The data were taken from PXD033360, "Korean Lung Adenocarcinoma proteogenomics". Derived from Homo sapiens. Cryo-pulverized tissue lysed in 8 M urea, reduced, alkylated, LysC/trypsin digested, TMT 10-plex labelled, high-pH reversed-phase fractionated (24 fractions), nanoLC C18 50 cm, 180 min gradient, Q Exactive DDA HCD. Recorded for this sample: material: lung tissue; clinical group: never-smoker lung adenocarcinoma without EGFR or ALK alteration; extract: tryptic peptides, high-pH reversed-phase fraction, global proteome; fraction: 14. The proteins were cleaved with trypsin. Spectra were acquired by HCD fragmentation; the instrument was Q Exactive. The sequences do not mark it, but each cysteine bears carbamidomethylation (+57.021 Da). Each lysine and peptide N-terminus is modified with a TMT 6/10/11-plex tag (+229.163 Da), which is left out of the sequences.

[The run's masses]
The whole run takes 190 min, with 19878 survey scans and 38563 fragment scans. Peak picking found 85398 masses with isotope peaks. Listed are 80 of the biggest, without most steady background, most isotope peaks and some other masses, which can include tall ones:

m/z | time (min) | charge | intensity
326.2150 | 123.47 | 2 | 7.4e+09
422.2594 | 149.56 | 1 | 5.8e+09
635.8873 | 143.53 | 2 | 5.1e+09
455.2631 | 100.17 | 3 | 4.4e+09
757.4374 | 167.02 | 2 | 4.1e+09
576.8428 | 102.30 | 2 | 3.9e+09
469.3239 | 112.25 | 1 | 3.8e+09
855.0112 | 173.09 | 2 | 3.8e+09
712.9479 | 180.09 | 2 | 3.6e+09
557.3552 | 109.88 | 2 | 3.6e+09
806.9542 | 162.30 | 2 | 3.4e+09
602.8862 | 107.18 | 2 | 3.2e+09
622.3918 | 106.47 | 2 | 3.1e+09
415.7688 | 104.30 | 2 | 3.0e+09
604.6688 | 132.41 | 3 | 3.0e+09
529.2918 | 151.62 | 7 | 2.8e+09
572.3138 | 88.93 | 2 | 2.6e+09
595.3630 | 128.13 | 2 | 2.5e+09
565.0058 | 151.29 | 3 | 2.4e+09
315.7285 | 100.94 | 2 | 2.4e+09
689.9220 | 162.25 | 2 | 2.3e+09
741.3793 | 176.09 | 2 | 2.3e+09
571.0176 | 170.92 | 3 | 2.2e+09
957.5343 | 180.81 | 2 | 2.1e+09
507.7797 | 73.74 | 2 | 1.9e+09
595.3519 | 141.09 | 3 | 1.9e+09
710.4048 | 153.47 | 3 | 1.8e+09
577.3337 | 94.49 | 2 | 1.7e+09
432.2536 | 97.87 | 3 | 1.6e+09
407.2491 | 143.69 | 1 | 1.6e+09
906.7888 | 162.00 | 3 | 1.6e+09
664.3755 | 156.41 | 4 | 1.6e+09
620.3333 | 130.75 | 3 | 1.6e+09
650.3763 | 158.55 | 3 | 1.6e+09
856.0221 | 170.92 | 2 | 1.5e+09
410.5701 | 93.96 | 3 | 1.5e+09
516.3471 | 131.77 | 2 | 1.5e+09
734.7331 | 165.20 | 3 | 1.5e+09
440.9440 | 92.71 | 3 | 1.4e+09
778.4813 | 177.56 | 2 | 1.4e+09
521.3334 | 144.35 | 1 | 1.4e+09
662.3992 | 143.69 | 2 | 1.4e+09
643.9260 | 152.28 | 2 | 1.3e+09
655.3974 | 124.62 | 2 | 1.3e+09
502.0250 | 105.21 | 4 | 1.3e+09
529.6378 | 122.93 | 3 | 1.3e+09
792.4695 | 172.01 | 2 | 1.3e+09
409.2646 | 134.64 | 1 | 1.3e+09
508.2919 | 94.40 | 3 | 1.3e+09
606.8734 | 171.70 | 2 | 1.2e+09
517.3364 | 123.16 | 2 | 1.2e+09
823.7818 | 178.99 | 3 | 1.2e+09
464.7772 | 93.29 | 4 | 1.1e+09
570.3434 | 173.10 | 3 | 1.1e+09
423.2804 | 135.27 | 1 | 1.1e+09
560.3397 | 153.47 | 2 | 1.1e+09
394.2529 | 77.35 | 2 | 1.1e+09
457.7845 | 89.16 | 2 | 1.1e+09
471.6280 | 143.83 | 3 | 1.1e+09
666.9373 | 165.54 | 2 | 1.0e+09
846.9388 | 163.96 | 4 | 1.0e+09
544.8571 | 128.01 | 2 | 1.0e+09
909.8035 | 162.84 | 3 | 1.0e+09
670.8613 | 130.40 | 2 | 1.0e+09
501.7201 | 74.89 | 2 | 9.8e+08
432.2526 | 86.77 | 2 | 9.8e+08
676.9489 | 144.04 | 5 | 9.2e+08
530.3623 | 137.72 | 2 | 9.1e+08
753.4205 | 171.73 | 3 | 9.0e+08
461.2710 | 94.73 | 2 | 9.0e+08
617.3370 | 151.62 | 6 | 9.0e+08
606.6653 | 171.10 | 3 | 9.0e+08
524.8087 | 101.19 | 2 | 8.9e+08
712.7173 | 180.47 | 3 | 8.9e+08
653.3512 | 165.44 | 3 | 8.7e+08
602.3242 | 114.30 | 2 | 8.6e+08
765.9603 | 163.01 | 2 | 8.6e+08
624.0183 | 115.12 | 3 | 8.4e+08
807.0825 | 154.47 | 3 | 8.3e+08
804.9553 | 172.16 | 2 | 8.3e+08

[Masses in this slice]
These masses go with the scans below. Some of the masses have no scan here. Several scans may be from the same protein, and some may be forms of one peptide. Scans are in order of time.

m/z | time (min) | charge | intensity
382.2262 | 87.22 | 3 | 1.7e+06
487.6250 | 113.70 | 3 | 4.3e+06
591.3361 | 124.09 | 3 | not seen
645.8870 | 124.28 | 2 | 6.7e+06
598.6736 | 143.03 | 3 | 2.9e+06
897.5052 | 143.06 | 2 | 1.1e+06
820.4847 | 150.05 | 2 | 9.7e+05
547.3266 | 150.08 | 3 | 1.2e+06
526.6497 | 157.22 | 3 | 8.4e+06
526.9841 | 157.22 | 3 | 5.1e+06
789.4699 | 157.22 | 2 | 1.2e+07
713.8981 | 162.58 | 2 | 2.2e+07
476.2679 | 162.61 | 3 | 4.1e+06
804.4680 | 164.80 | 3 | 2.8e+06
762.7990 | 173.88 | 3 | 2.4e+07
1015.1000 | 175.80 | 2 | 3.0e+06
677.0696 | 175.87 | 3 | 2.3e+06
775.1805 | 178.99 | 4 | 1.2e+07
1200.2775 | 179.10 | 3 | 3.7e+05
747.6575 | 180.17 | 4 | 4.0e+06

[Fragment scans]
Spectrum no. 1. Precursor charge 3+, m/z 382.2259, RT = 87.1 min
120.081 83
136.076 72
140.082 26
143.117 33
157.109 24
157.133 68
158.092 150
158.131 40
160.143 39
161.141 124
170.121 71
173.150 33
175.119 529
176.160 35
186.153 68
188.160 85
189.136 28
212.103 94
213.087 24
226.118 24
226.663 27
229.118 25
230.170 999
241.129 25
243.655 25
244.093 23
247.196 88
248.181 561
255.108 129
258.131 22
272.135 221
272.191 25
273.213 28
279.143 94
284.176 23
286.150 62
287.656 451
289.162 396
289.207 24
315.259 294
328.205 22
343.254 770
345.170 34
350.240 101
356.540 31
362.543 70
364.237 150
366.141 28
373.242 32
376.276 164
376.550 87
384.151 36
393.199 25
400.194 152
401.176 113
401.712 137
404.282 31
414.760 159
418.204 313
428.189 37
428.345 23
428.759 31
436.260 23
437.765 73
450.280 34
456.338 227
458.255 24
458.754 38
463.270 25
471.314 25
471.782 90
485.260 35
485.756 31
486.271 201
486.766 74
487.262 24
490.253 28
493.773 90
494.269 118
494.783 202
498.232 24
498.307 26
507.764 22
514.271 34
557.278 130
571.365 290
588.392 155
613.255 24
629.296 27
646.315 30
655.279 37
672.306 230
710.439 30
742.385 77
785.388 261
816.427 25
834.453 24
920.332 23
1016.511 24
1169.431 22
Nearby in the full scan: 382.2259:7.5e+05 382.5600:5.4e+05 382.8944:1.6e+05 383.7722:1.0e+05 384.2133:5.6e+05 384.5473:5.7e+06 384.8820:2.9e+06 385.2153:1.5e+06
Matched peaks:
- 175.119: y1
- 289.162: y2
- 418.204: y3
- 287.656: y4^2
- 345.170: y5^2
- 401.712: y6^2
- 343.254: b1
- 456.338: b2
- 571.365: b3
- 364.237: b4^2
- 428.759: b5^2
- 157.109: y1-H2O
- 158.092: y1-NH3
- 272.135: y2-NH3
- 400.194: y3-H2O
- 401.176: y3-NH3
- 557.278: y4-NH3
- 279.143: y4-NH3^2
- 672.306: y5-NH3
- 785.388: y6-NH3
- 393.199: y6-NH3^2
- 710.439: b4-NH3
- 315.259: a1
- 428.345: a2
- 376.550: p-NH3^3
- 229.118: internal-LD
- 244.093: internal-EN
- 286.150: internal-RE
- 230.170: intact tag
Suggested sequence: ILDRENR, probability 99%
Protein: Nuclear RNA export factor 1 (NXF1, Q9UBU9)

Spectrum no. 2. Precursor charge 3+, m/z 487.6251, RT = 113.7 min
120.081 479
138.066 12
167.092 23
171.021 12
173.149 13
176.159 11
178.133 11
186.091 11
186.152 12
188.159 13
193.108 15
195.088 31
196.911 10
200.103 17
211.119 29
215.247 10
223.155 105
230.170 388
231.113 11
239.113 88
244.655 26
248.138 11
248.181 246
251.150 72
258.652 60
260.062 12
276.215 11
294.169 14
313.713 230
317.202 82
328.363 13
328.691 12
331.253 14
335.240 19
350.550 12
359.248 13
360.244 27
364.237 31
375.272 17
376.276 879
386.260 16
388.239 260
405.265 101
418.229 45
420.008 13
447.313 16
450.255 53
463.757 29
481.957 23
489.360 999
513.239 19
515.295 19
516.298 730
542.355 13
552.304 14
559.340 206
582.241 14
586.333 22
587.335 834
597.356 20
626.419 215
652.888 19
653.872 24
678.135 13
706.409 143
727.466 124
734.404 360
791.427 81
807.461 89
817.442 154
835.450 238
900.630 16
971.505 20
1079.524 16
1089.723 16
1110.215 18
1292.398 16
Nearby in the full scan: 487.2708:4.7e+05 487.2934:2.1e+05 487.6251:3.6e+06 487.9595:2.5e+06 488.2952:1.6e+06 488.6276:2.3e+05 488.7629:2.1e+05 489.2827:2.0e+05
Matched peaks:
- 376.276: y1
- 489.360: y2
- 626.419: y3
- 313.713: y3^2
- 727.466: y4
- 364.237: y4^2
- 317.202: b1
- 388.239: b2
- 516.298: b3
- 587.335: b4
- 734.404: b5
- 835.450: b6
- 359.248: y1-NH3
- 817.442: b6-H2O
- 360.244: a2
- 559.340: a4
- 706.409: a5
- 807.461: a6
- 200.103: internal-AQ
- 211.119: internal-TH-CO
- 223.155: internal-HL-CO
- 239.113: internal-TH
- 251.150: internal-HL
- 120.081: Imm-F
- 230.170: intact tag
Suggested sequence: SAQAFTHLK, probability 99%
Protein: Nuclear RNA export factor 1 (NXF1, Q9UBU9)

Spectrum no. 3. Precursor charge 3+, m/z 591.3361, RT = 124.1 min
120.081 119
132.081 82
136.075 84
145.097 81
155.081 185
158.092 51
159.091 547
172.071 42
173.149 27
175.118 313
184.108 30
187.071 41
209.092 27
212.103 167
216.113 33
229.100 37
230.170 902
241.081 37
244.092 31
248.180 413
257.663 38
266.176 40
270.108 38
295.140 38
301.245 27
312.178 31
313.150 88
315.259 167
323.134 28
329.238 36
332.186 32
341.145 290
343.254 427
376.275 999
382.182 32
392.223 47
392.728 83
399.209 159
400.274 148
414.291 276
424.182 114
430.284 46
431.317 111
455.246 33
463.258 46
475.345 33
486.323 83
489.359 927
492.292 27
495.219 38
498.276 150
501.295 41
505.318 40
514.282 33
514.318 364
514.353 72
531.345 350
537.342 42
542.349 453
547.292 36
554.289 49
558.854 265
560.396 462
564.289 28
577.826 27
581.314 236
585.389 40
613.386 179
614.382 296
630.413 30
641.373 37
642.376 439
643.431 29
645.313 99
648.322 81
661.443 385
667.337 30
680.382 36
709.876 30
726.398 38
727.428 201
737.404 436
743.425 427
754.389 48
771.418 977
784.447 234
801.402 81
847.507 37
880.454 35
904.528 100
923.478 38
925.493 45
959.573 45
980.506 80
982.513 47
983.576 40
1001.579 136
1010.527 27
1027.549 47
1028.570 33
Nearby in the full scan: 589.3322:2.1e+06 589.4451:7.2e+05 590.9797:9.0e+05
Matched peaks:
- 376.275: y1
- 489.359: y2
- 560.396: y3
- 661.443: y4
- 847.507: y6
- 904.528: y7
- 1001.579: y8
- 501.295: y8^2
- 343.254: b1
- 400.274: b2
- 514.318: b3
- 642.376: b4
- 771.418: b5
- 925.493: b7
- 982.513: b8
- 643.431: y4-H2O
- 983.576: y8-H2O
- 492.292: y8-H2O^2
- 754.389: b5-NH3
- 315.259: a1
- 486.323: a3
- 614.382: a4
- 743.425: a5
- 212.103: internal-PGG
- 244.092: internal-GGQ[Deamidated]
- 341.145: internal-EPGG
- 230.170: intact tag
Suggested sequence: LGNQEPGGQ[Deamidated]TALK, probability 99%
Protein: Alpha-2-antiplasmin (SERPINF2, P08697)

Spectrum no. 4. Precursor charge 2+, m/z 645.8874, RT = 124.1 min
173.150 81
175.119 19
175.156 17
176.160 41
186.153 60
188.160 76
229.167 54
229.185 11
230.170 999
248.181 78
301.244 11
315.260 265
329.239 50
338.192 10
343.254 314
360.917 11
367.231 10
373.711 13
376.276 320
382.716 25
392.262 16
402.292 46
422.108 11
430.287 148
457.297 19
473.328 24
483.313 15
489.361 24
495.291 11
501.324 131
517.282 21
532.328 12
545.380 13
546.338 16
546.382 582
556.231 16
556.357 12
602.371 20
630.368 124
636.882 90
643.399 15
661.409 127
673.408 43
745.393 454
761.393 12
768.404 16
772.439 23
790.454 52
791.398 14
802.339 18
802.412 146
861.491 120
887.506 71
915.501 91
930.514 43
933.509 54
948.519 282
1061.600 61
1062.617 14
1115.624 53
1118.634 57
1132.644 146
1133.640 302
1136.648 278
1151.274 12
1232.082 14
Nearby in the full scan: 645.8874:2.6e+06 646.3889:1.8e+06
Matched peaks:
- 376.276: y1
- 489.361: y2
- 546.382: y3
- 661.409: y4
- 790.454: y5
- 861.491: y6
- 948.519: y7
- 343.254: b1
- 430.287: b2
- 501.324: b3
- 630.368: b4
- 745.393: b5
- 802.412: b6
- 915.501: b7
- 643.399: y4-H2O
- 772.439: y5-H2O
- 930.514: y7-H2O
- 483.313: b3-H2O
- 315.260: a1
- 402.292: a2
- 473.328: a3
- 602.371: a4
- 887.506: a7
- 636.882: p-H2O^2
- 230.170: intact tag
Suggested sequence: ISAEDGLK, probability 99%
Protein: Cyclin-dependent kinase 11A (CDK11A, Q9UQ88) (or a close relative)

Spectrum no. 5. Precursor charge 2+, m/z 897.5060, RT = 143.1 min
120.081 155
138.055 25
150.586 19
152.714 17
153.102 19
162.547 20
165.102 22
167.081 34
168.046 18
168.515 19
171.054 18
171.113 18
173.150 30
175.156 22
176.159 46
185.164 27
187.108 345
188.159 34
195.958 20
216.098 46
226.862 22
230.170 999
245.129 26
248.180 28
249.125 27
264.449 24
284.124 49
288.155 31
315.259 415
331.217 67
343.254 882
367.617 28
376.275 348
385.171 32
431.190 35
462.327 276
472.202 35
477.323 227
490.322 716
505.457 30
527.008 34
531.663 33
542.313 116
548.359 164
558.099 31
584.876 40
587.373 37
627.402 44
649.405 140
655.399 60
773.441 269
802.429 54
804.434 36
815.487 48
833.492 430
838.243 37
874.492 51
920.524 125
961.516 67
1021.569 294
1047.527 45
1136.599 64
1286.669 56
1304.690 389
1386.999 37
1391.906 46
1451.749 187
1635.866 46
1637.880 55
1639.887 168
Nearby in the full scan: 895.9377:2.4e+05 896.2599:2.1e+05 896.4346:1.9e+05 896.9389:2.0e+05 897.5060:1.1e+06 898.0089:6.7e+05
Matched peaks:
- 376.275: y1
- 477.323: y2
- 548.359: y3
- 649.405: y4
- 833.492: y6
- 920.524: y7
- 1021.569: y8
- 1136.599: y9
- 1304.690: y11
- 1451.749: y12
- 343.254: b1
- 490.322: b2
- 587.373: b3
- 773.441: b5
- 874.492: b6
- 961.516: b7
- 815.487: y6-H2O
- 1286.669: y11-H2O
- 315.259: a1
- 462.327: a2
- 245.129: internal-FP
- 284.124: internal-PAD
- 385.171: internal-PADT
- 431.190: internal-FPAD
- 472.202: internal-PADTS
- 120.081: Imm-F
- 230.170: intact tag
Suggested sequence: LFPADTSPSTATK, probability 99%
Protein: Zinc finger CCHC domain-containing protein 8 (ZCCHC8, Q6NZY4)

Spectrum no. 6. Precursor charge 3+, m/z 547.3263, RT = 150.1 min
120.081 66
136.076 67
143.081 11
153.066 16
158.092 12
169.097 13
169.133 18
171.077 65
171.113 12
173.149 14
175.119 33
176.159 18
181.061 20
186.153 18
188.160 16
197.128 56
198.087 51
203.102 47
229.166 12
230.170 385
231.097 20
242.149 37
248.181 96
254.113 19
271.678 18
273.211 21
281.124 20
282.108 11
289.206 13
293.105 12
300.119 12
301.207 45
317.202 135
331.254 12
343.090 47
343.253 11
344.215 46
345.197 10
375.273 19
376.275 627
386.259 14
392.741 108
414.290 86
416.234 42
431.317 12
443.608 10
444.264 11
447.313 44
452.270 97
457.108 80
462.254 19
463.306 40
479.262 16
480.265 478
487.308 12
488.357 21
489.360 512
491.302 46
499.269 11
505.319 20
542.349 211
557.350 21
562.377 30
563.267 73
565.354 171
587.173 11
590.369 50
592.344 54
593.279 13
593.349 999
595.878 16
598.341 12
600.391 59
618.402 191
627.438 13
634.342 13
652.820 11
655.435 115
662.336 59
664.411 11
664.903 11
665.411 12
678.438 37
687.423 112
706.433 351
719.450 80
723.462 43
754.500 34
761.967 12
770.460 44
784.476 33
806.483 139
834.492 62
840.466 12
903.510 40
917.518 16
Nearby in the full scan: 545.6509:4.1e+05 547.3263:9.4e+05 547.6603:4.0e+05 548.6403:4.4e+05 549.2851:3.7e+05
Matched peaks:
- 376.275: y1
- 489.360: y2
- 618.402: y3
- 719.450: y4
- 806.483: y5
- 317.202: b1
- 480.265: b2
- 593.349: b3
- 706.433: b4
- 834.492: b5
- 600.391: y3-H2O
- 917.518: y6-NH3
- 462.254: b2-H2O
- 903.510: b6-H2O
- 289.206: a1
- 452.270: a2
- 565.354: a3
- 678.438: a4
- 203.102: internal-TE-CO
- 231.097: internal-TE
- 242.149: internal-LQ
- 136.076: Imm-Y
- 230.170: intact tag
Suggested sequence: SYLLQSTELK, probability 99%
Protein: Ras and Rab interactor 3 (RIN3, Q8TB24)

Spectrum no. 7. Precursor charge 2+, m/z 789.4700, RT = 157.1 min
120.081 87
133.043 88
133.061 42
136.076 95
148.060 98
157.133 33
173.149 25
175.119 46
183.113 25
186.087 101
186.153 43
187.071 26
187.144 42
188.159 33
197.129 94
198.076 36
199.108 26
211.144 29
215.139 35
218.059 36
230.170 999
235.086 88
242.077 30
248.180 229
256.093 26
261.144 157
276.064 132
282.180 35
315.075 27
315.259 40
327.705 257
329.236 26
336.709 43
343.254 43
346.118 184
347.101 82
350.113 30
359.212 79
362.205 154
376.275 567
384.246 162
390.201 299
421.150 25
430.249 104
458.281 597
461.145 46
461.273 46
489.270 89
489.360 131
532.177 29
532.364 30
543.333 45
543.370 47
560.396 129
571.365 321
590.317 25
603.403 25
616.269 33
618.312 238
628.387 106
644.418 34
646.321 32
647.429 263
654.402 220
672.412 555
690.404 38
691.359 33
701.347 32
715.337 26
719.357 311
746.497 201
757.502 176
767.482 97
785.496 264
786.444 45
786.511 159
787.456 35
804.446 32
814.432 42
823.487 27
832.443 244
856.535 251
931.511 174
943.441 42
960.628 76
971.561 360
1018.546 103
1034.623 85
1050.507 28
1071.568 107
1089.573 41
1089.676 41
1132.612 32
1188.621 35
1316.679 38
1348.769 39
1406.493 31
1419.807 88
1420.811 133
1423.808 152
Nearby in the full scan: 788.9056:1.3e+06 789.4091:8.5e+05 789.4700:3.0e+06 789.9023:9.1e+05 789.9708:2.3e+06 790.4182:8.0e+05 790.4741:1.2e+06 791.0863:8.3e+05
Matched peaks:
- 376.275: y1
- 489.360: y2
- 560.396: y3
- 647.429: y4
- 746.497: y5
- 960.628: y7
- 1089.676: y8
- 390.201: b1
- 489.270: b2
- 618.312: b3
- 719.357: b4
- 832.443: b5
- 931.511: b6
- 1018.546: b7
- 1089.573: b8
- 543.370: y3-NH3
- 701.347: b4-H2O
- 814.432: b5-H2O
- 1071.568: b8-H2O
- 362.205: a1
- 461.273: a2
- 590.317: a3
- 804.446: a5
- 133.043: Imm-C(cam)
- 230.170: intact tag
Suggested sequence: CVETIVSAIK, probability 99%
Protein: Protein mono-ADP-ribosyltransferase PARP14 (PARP14, Q460N5)

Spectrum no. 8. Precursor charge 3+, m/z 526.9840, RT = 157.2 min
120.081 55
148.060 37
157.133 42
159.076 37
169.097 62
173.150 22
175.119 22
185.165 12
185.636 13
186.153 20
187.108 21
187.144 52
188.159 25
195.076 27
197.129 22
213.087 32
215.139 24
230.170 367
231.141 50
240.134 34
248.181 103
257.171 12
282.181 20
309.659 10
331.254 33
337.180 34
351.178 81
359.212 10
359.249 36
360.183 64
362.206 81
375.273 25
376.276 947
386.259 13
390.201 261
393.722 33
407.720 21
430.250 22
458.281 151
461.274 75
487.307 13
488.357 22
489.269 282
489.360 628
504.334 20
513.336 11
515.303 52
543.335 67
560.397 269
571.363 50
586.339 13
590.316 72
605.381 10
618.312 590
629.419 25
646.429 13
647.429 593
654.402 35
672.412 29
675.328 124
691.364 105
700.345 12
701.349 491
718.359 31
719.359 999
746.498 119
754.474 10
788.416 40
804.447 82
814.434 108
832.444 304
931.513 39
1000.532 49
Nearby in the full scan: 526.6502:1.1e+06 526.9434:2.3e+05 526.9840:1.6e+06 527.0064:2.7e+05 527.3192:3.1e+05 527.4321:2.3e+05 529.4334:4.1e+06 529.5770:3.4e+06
Matched peaks:
- 376.276: y1
- 489.360: y2
- 560.397: y3
- 647.429: y4
- 746.498: y5
- 390.201: b1
- 489.269: b2
- 618.312: b3
- 719.359: b4
- 832.444: b5
- 931.513: b6
- 359.249: y1-NH3
- 629.419: y4-H2O
- 701.349: b4-H2O
- 814.434: b5-H2O
- 1000.532: b7-H2O
- 362.206: a1
- 461.274: a2
- 590.316: a3
- 691.364: a4
- 804.447: a5
- 159.076: internal-SA
- 169.097: internal-VS-H2O
- 187.108: internal-VS
- 187.144: internal-TI-CO
- 197.129: internal-TI-H2O
- 215.139: internal-TI
- 230.170: intact tag
Suggested sequence: CVETIVSAIK with an M+1 precursor, probability 99%
Protein: Protein mono-ADP-ribosyltransferase PARP14 (PARP14, Q460N5)

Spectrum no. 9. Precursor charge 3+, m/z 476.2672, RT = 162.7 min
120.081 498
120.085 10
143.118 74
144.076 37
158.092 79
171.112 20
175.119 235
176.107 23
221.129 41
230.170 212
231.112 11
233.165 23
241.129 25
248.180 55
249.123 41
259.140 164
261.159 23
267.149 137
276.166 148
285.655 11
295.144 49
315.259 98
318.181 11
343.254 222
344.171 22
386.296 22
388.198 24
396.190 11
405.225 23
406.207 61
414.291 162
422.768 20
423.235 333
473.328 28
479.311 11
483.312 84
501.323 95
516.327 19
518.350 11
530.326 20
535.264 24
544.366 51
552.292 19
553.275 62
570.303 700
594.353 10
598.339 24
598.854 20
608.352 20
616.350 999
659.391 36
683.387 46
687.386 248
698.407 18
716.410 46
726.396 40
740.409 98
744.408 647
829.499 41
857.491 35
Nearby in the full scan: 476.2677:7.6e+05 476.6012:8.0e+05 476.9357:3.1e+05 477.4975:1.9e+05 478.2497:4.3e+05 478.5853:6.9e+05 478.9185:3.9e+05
Matched peaks:
- 175.119: y1
- 276.166: y2
- 423.235: y3
- 570.303: y4
- 285.655: y4^2
- 683.387: y5
- 740.409: y6
- 343.254: b1
- 414.291: b2
- 501.323: b3
- 616.350: b4
- 687.386: b5
- 744.408: b6
- 857.491: b7
- 158.092: y1-NH3
- 259.140: y2-NH3
- 405.225: y3-H2O
- 406.207: y3-NH3
- 552.292: y4-H2O
- 553.275: y4-NH3
- 483.312: b3-H2O
- 598.339: b4-H2O
- 726.396: b6-H2O
- 315.259: a1
- 386.296: a2
- 473.328: a3
- 659.391: a5
- 716.410: a6
- 829.499: a7
- 143.118: internal-GI-CO
- 171.112: internal-GI
- 221.129: internal-FT-CO
- 231.112: internal-FT-H2O
- 233.165: internal-IF-CO
- 249.123: internal-FT
- 261.159: internal-IF
- 267.149: internal-FF-CO
- 295.144: internal-FF
- 318.181: internal-GIF
- 396.190: internal-FFT
- 120.081: Imm-F
- 230.170: intact tag
Suggested sequence: LASDAGIFFTR, probability 99%
Protein: Endophilin-B2 (SH3GLB2, Q9NR46)

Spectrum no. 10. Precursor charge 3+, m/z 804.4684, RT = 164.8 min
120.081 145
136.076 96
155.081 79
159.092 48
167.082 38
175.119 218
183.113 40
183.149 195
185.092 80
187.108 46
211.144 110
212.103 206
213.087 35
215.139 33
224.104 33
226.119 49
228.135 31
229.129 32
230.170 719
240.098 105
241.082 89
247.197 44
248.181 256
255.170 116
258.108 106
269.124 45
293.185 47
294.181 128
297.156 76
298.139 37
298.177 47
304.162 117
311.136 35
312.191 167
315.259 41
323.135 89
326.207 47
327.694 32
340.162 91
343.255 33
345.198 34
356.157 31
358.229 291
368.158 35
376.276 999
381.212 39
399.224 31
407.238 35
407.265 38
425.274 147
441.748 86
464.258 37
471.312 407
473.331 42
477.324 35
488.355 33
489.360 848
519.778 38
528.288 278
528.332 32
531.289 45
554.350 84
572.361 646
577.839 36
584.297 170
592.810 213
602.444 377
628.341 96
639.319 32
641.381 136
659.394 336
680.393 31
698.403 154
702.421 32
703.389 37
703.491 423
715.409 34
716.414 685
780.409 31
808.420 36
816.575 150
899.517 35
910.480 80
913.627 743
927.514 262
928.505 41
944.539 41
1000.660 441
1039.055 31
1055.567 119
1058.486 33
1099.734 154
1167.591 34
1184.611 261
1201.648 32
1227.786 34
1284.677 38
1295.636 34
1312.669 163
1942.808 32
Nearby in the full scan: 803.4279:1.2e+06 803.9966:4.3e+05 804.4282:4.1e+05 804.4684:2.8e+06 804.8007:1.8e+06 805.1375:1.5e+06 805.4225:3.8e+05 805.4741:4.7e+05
Matched peaks:
- 376.276: y1
- 489.360: y2
- 602.444: y3
- 703.491: y4
- 816.575: y5
- 913.627: y6
- 1000.660: y7
- 1099.734: y8
- 1227.786: y9
- 358.229: b1
- 471.312: b2
- 572.361: b3
- 659.394: b4
- 716.414: b5
- 927.514: b7
- 1055.567: b8
- 1184.611: b9
- 1312.669: b10
- 554.350: b3-H2O
- 641.381: b4-H2O
- 698.403: b5-H2O
- 910.480: b7-NH3
- 1167.591: b9-NH3
- 1295.636: b10-NH3
- 899.517: a7
- 1284.677: a10
- 155.081: internal-GP
- 167.082: internal-SP-H2O
- 183.149: internal-PL-CO
- 185.092: internal-SP
- 187.108: internal-VS
- 211.144: internal-PL
- 212.103: internal-PN
- 215.139: internal-LT
- 228.135: internal-QV
- 240.098: internal-QE-H2O
- 258.108: internal-QE
- 269.124: internal-GPN
- 294.181: internal-PLT-H2O
- 298.177: internal-SPL
- 312.191: internal-PLT
- 340.162: internal-PNQ
- 356.157: internal-SGPN
- 399.224: internal-SPLT
- 425.274: internal-PLTL
- 230.170: intact tag
Suggested sequence: QLTSGPNQEQVSPLTLLK, probability 99%
Protein: Alpha-2-antiplasmin (SERPINF2, P08697)

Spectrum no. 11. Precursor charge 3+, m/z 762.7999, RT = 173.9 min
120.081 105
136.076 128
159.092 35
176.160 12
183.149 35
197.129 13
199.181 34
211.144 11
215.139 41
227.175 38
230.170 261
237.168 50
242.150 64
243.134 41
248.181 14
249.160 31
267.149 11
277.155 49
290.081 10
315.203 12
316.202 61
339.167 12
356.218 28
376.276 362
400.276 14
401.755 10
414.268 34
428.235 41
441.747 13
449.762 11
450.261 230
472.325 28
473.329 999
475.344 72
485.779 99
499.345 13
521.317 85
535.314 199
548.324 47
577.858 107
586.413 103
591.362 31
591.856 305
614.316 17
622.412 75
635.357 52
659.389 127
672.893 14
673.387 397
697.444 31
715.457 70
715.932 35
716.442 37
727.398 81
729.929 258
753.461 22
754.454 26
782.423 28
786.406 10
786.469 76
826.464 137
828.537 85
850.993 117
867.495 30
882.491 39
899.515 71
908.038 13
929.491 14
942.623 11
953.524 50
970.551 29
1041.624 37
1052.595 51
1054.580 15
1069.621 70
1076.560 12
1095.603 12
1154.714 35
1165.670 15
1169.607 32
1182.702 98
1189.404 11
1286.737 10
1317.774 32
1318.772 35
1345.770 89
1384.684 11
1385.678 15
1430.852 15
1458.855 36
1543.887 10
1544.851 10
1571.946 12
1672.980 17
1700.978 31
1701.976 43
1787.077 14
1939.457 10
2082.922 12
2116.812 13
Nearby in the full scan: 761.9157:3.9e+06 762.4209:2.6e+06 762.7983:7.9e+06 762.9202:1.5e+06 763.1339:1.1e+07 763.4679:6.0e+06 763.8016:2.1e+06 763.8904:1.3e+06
Matched peaks:
- 376.276: y1
- 473.329: y2
- 237.168: y2^2
- 586.413: y3
- 715.457: y4
- 828.537: y5
- 400.276: b2
- 499.345: b3
- 899.515: b6
- 450.261: b6^2
- 970.551: b7
- 485.779: b7^2
- 1069.621: b8
- 535.314: b8^2
- 1182.702: b9
- 591.856: b9^2
- 1345.770: b10
- 673.387: b10^2
- 1458.855: b11
- 729.929: b11^2
- 1571.946: b12
- 786.469: b12^2
- 1700.978: b13
- 850.993: b13^2
- 697.444: y4-H2O
- 882.491: b6-NH3
- 441.747: b6-NH3^2
- 953.524: b7-NH3
- 1052.595: b8-NH3
- 1165.670: b9-NH3
- 1041.624: a8
- 1154.714: a9
- 1317.774: a10
- 1430.852: a11
- 1672.980: a13
- 183.149: internal-IP-CO
- 199.181: internal-LL-CO
- 211.144: internal-IP
- 215.139: internal-LE-CO
- 227.175: internal-LL
- 243.134: internal-LE
- 249.160: internal-LY-CO
- 277.155: internal-LY
- 356.218: internal-LLE
- 136.076: Imm-Y
- 230.170: intact tag
- 1318.772: a10 isotope
- 1701.976: b13 isotope
Suggested sequence: GLVREDAVLYLLEIPK, probability 99%
Protein: Tight junction protein 2 (TJP2, Q9UDY2)

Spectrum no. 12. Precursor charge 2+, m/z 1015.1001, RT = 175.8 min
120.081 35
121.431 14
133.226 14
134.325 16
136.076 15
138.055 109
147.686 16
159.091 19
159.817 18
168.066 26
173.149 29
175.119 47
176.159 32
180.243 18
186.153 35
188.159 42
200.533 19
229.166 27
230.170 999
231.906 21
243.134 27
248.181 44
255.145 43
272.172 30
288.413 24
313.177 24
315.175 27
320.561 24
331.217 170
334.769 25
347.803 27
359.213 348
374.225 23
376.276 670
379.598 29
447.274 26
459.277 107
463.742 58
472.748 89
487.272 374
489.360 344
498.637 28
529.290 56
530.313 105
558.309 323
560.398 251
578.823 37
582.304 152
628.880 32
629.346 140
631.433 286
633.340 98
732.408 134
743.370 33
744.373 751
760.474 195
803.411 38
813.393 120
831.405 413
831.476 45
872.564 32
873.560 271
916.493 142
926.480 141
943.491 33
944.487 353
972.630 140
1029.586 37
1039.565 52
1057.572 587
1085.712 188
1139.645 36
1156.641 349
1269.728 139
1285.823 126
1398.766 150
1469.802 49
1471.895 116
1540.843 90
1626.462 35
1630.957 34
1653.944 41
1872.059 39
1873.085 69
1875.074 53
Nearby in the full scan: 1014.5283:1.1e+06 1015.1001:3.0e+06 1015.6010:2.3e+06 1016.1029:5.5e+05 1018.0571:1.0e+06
Matched peaks:
- 376.276: y1
- 489.360: y2
- 560.398: y3
- 631.433: y4
- 760.474: y5
- 873.560: y6
- 972.630: y7
- 1085.712: y8
- 1285.823: y10
- 1471.895: y12
- 359.213: b1
- 487.272: b2
- 558.309: b3
- 629.346: b4
- 744.373: b5
- 831.405: b6
- 944.487: b7
- 1057.572: b8
- 1156.641: b9
- 1269.728: b10
- 1398.766: b11
- 1469.802: b12
- 1540.843: b13
- 813.393: b6-H2O
- 926.480: b7-H2O
- 1039.565: b8-H2O
- 331.217: a1
- 459.277: a2
- 530.313: a3
- 803.411: a6
- 916.493: a7
- 243.134: internal-LE
- 230.170: intact tag
Suggested sequence: EQAADSILVLEAALK, probability 99%
Protein: Integrator complex subunit 8 (INTS8, Q75QN2)

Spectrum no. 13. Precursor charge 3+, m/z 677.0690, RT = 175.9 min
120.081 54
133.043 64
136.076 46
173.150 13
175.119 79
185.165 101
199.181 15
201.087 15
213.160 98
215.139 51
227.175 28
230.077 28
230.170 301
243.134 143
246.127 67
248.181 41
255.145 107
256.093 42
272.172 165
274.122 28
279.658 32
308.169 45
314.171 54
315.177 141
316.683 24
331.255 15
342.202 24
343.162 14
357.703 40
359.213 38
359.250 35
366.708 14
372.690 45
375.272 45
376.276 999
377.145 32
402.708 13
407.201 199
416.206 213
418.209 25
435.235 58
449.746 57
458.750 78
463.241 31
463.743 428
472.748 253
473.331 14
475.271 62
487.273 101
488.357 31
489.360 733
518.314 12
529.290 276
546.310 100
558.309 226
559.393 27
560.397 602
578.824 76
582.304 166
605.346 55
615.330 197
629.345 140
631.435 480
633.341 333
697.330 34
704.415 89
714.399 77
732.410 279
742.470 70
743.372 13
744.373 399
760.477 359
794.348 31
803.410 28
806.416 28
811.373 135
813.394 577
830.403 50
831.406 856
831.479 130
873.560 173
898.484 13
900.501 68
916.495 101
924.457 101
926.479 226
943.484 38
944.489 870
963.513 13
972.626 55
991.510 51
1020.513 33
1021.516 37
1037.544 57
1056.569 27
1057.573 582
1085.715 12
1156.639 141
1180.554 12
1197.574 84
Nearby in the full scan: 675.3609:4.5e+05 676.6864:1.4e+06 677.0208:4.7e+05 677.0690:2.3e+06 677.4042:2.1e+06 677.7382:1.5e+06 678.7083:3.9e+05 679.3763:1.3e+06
The same neutral mass as scan 12, in a different charge state and at about the same time. Shared peaks include that scan's y1, y2, y3, y4, y5, y6, y7 and y8.
Matched peaks:
- 376.276: y1
- 489.360: y2
- 560.397: y3
- 631.435: y4
- 760.477: y5
- 873.560: y6
- 972.626: y7
- 1085.715: y8
- 359.213: b1
- 487.273: b2
- 558.309: b3
- 629.345: b4
- 744.373: b5
- 831.406: b6
- 944.489: b7
- 1057.573: b8
- 1156.639: b9
- 359.250: y1-NH3
- 742.470: y5-H2O
- 813.394: b6-H2O
- 926.479: b7-H2O
- 803.410: a6
- 916.495: a7
- 185.165: internal-LV-CO
- 199.181: internal-IL-CO
- 201.087: internal-EA
- 213.160: internal-LV
- 215.139: internal-LE-CO
- 227.175: internal-IL
- 243.134: internal-LE
- 314.171: internal-LEA
- 342.202: internal-VLE
- 230.170: intact tag
Suggested sequence: EQAADSILVLEAALK, probability 99%
Protein: Integrator complex subunit 8 (INTS8, Q75QN2)

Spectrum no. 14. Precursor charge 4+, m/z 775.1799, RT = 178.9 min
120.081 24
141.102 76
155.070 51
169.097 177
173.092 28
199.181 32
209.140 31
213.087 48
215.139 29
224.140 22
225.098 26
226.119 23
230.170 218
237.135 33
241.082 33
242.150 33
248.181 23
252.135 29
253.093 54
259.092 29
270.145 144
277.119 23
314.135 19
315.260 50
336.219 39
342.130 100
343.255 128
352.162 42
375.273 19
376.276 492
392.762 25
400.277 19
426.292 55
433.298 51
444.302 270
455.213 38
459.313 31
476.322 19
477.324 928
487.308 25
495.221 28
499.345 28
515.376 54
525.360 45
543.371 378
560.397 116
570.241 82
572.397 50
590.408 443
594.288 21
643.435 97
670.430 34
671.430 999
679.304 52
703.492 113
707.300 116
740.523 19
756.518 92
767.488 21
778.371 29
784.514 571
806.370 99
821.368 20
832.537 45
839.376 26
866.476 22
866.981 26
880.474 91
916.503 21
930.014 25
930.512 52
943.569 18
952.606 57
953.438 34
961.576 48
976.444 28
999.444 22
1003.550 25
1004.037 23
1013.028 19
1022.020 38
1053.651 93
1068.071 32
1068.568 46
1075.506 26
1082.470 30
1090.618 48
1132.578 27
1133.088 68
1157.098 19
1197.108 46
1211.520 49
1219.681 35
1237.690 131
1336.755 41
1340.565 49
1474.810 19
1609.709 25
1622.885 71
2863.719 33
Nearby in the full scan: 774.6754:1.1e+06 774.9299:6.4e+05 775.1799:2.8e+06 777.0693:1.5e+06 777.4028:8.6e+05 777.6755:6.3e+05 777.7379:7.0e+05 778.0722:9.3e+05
Matched peaks:
- 376.276: y1
- 477.324: y2
- 590.408: y3
- 703.492: y4
- 832.537: y5
- 961.576: y6
- 1090.618: y7
- 1237.690: y8
- 1336.755: y9
- 1022.020: y15^2
- 343.255: b1
- 444.302: b2
- 543.371: b3
- 671.430: b4
- 784.514: b5
- 952.606: b7
- 1053.651: b8
- 1622.885: b13
- 880.474: b14^2
- 930.014: b15^2
- 1003.550: b16^2
- 1068.071: b17^2
- 1132.578: b18^2
- 1197.108: b19^2
- 459.313: y2-H2O
- 572.397: y3-H2O
- 943.569: y6-H2O
- 1219.681: y8-H2O
- 1013.028: y15-H2O^2
- 426.292: b2-H2O
- 525.360: b3-H2O
- 767.488: b5-NH3
- 315.260: a1
- 515.376: a3
- 643.435: a4
- 756.518: a5
- 141.102: internal-PA-CO
- 169.097: internal-PA
- 173.092: internal-AT
- 209.140: internal-HV-CO
- 213.087: internal-PD
- 215.139: internal-LT
- 225.098: internal-DH-CO
- 237.135: internal-HV
- 241.082: internal-EE-H2O
- 242.150: internal-QL
- 252.135: internal-PAT-H2O
- 253.093: internal-DH
- 259.092: internal-EE
- 270.145: internal-PAT
- 277.119: internal-FE
- 314.135: internal-TPD
- 342.130: internal-PDE
- 352.162: internal-DHV
- 455.213: internal-PDEI
- 495.221: internal-EIDH
- 570.241: internal-PDEID
- 707.300: internal-PDEIDH
- 120.081: Imm-F
- 230.170: intact tag
- 930.512: b15^2 isotope
- 1068.568: b17^2 isotope
- 1133.088: b18^2 isotope
Suggested sequence: LTVQLPATPDEIDHVFEEELLTK with an M+2 precursor, probability 99%
Protein: Protein mono-ADP-ribosyltransferase PARP14 (PARP14, Q460N5)

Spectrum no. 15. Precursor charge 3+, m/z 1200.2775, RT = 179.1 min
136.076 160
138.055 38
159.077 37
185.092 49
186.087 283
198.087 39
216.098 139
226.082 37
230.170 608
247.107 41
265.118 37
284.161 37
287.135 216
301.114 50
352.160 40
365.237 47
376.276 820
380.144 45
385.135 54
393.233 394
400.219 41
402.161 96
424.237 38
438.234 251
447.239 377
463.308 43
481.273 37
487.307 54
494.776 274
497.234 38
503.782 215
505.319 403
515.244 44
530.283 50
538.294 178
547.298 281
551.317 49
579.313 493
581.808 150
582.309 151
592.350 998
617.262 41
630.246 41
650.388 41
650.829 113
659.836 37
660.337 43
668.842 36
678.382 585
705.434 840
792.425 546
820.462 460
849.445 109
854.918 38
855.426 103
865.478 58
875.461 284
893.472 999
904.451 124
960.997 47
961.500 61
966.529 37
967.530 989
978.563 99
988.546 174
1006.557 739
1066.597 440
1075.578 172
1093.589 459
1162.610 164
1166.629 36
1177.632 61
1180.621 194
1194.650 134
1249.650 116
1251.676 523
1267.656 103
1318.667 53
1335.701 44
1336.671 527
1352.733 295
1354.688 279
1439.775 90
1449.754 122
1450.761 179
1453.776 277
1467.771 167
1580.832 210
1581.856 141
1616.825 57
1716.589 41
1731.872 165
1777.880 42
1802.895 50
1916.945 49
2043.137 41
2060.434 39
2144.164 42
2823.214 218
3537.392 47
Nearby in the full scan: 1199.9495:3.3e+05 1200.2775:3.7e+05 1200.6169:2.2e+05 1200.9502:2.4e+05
Matched peaks: no ion series assigned
Suggested sequence: none found

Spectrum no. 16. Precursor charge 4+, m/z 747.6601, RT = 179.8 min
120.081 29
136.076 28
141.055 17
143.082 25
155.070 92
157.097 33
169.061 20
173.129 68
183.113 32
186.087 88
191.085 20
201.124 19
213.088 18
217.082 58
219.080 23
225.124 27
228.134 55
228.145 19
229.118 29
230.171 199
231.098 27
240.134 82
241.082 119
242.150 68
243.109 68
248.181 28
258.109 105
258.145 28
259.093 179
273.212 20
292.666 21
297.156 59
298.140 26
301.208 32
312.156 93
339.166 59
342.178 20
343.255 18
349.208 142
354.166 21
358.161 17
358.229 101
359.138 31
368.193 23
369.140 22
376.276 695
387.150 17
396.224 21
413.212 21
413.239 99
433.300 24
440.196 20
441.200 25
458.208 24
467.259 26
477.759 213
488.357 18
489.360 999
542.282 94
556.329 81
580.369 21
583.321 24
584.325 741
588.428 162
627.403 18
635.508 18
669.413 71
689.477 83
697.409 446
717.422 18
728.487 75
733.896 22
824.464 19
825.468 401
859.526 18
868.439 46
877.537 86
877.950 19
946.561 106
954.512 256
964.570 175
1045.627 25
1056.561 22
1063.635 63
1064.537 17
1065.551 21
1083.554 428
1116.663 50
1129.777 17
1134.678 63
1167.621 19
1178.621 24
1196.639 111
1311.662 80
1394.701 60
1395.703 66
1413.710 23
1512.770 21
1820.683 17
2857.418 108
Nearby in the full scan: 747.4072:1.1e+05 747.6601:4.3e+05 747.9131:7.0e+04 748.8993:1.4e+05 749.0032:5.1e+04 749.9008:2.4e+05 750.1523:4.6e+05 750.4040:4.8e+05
Matched peaks:
- 376.276: y1
- 489.360: y2
- 588.428: y3
- 689.477: y4
- 877.537: y6
- 964.570: y7
- 1063.635: y8
- 1134.678: y9
- 301.208: b1
- 358.229: b2
- 584.325: b4
- 697.409: b5
- 825.468: b6
- 954.512: b7
- 1083.554: b8
- 1196.639: b9
- 1311.662: b10
- 728.487: y5-H2O
- 859.526: y6-H2O
- 946.561: y7-H2O
- 1045.627: y8-H2O
- 1116.663: y9-H2O
- 1065.551: b8-H2O
- 1178.621: b9-H2O
- 1394.701: b11-H2O
- 273.212: a1
- 556.329: a4
- 669.413: a5
- 157.097: internal-VG
- 173.129: internal-TV-CO
- 183.113: internal-TV-H2O
- 186.087: internal-GQ
- 191.085: internal-SM-CO
- 201.124: internal-TV
- 217.082: internal-DT
- 219.080: internal-SM
- 228.134: internal-GVA
- 229.118: internal-LD
- 231.098: internal-EE-CO
- 240.134: internal-TVG-H2O
- 241.082: internal-EE-H2O
- 242.150: internal-LQ
- 243.109: internal-GQG
- 258.109: internal-QE
- 258.145: internal-TVG
- 259.093: internal-EE
- 342.178: internal-VGQG
- 358.161: internal-ELD
- 369.140: internal-QEE-H2O
- 387.150: internal-QEE
- 230.171: intact tag
- 1395.703: b11-H2O isotope
Suggested sequence: AGPELQEELDTVGQGVAVSMGTVLK with an M+1 precursor, probability 98%
Protein: Protein mono-ADP-ribosyltransferase PARP14 (PARP14, Q460N5)

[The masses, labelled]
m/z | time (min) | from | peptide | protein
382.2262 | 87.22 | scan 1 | ILDRENR | NXF1
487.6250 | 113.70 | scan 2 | SAQAFTHLK | NXF1
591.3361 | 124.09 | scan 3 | LGNQEPGGQ[Deamidated]TALK | SERPINF2
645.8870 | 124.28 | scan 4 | ISAEDGLK | CDK11A (or a close relative)
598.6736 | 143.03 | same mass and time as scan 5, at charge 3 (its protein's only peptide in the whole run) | LFPADTSPSTATK | ZCCHC8 (rests on one peptide)
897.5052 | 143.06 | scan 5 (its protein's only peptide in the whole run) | LFPADTSPSTATK | ZCCHC8 (rests on one peptide)
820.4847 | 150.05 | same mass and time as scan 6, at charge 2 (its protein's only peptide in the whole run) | SYLLQSTELK | RIN3 (rests on one peptide)
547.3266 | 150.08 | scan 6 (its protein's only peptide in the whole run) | SYLLQSTELK | RIN3 (rests on one peptide)
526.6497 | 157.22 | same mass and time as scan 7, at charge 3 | CVETIVSAIK | PARP14
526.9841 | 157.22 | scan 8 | CVETIVSAIK with an M+1 precursor | PARP14
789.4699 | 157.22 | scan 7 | CVETIVSAIK | PARP14
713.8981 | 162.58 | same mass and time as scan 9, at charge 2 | LASDAGIFFTR | SH3GLB2
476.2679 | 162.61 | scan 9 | LASDAGIFFTR | SH3GLB2
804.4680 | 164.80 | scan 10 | QLTSGPNQEQVSPLTLLK | SERPINF2
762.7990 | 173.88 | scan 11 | GLVREDAVLYLLEIPK | TJP2
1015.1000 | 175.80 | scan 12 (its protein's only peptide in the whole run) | EQAADSILVLEAALK | INTS8 (rests on one peptide)
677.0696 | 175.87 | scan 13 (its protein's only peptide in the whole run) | EQAADSILVLEAALK | INTS8 (rests on one peptide)
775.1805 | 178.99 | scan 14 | LTVQLPATPDEIDHVFEEELLTK with an M+2 precursor | PARP14
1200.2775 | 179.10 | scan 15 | not assigned | -
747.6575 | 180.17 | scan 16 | AGPELQEELDTVGQGVAVSMGTVLK with an M+1 precursor | PARP14

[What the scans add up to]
- Scans 1 and 2: 2 peptides of Nuclear RNA export factor 1 (NXF1, Q9UBU9). These scans cover residues 179-185 and 599-607 of its 619 residues.
- Scans 3 and 10: 2 peptides of Alpha-2-antiplasmin (SERPINF2, P08697). These scans cover residues 34-64 of its 491 residues.
- Scans 7, 8, 14 and 16: 3 peptides of Protein mono-ADP-ribosyltransferase PARP14 (PARP14, Q460N5). These scans cover residues 85-107, 933-942 and 1054-1078 of its 1801 residues.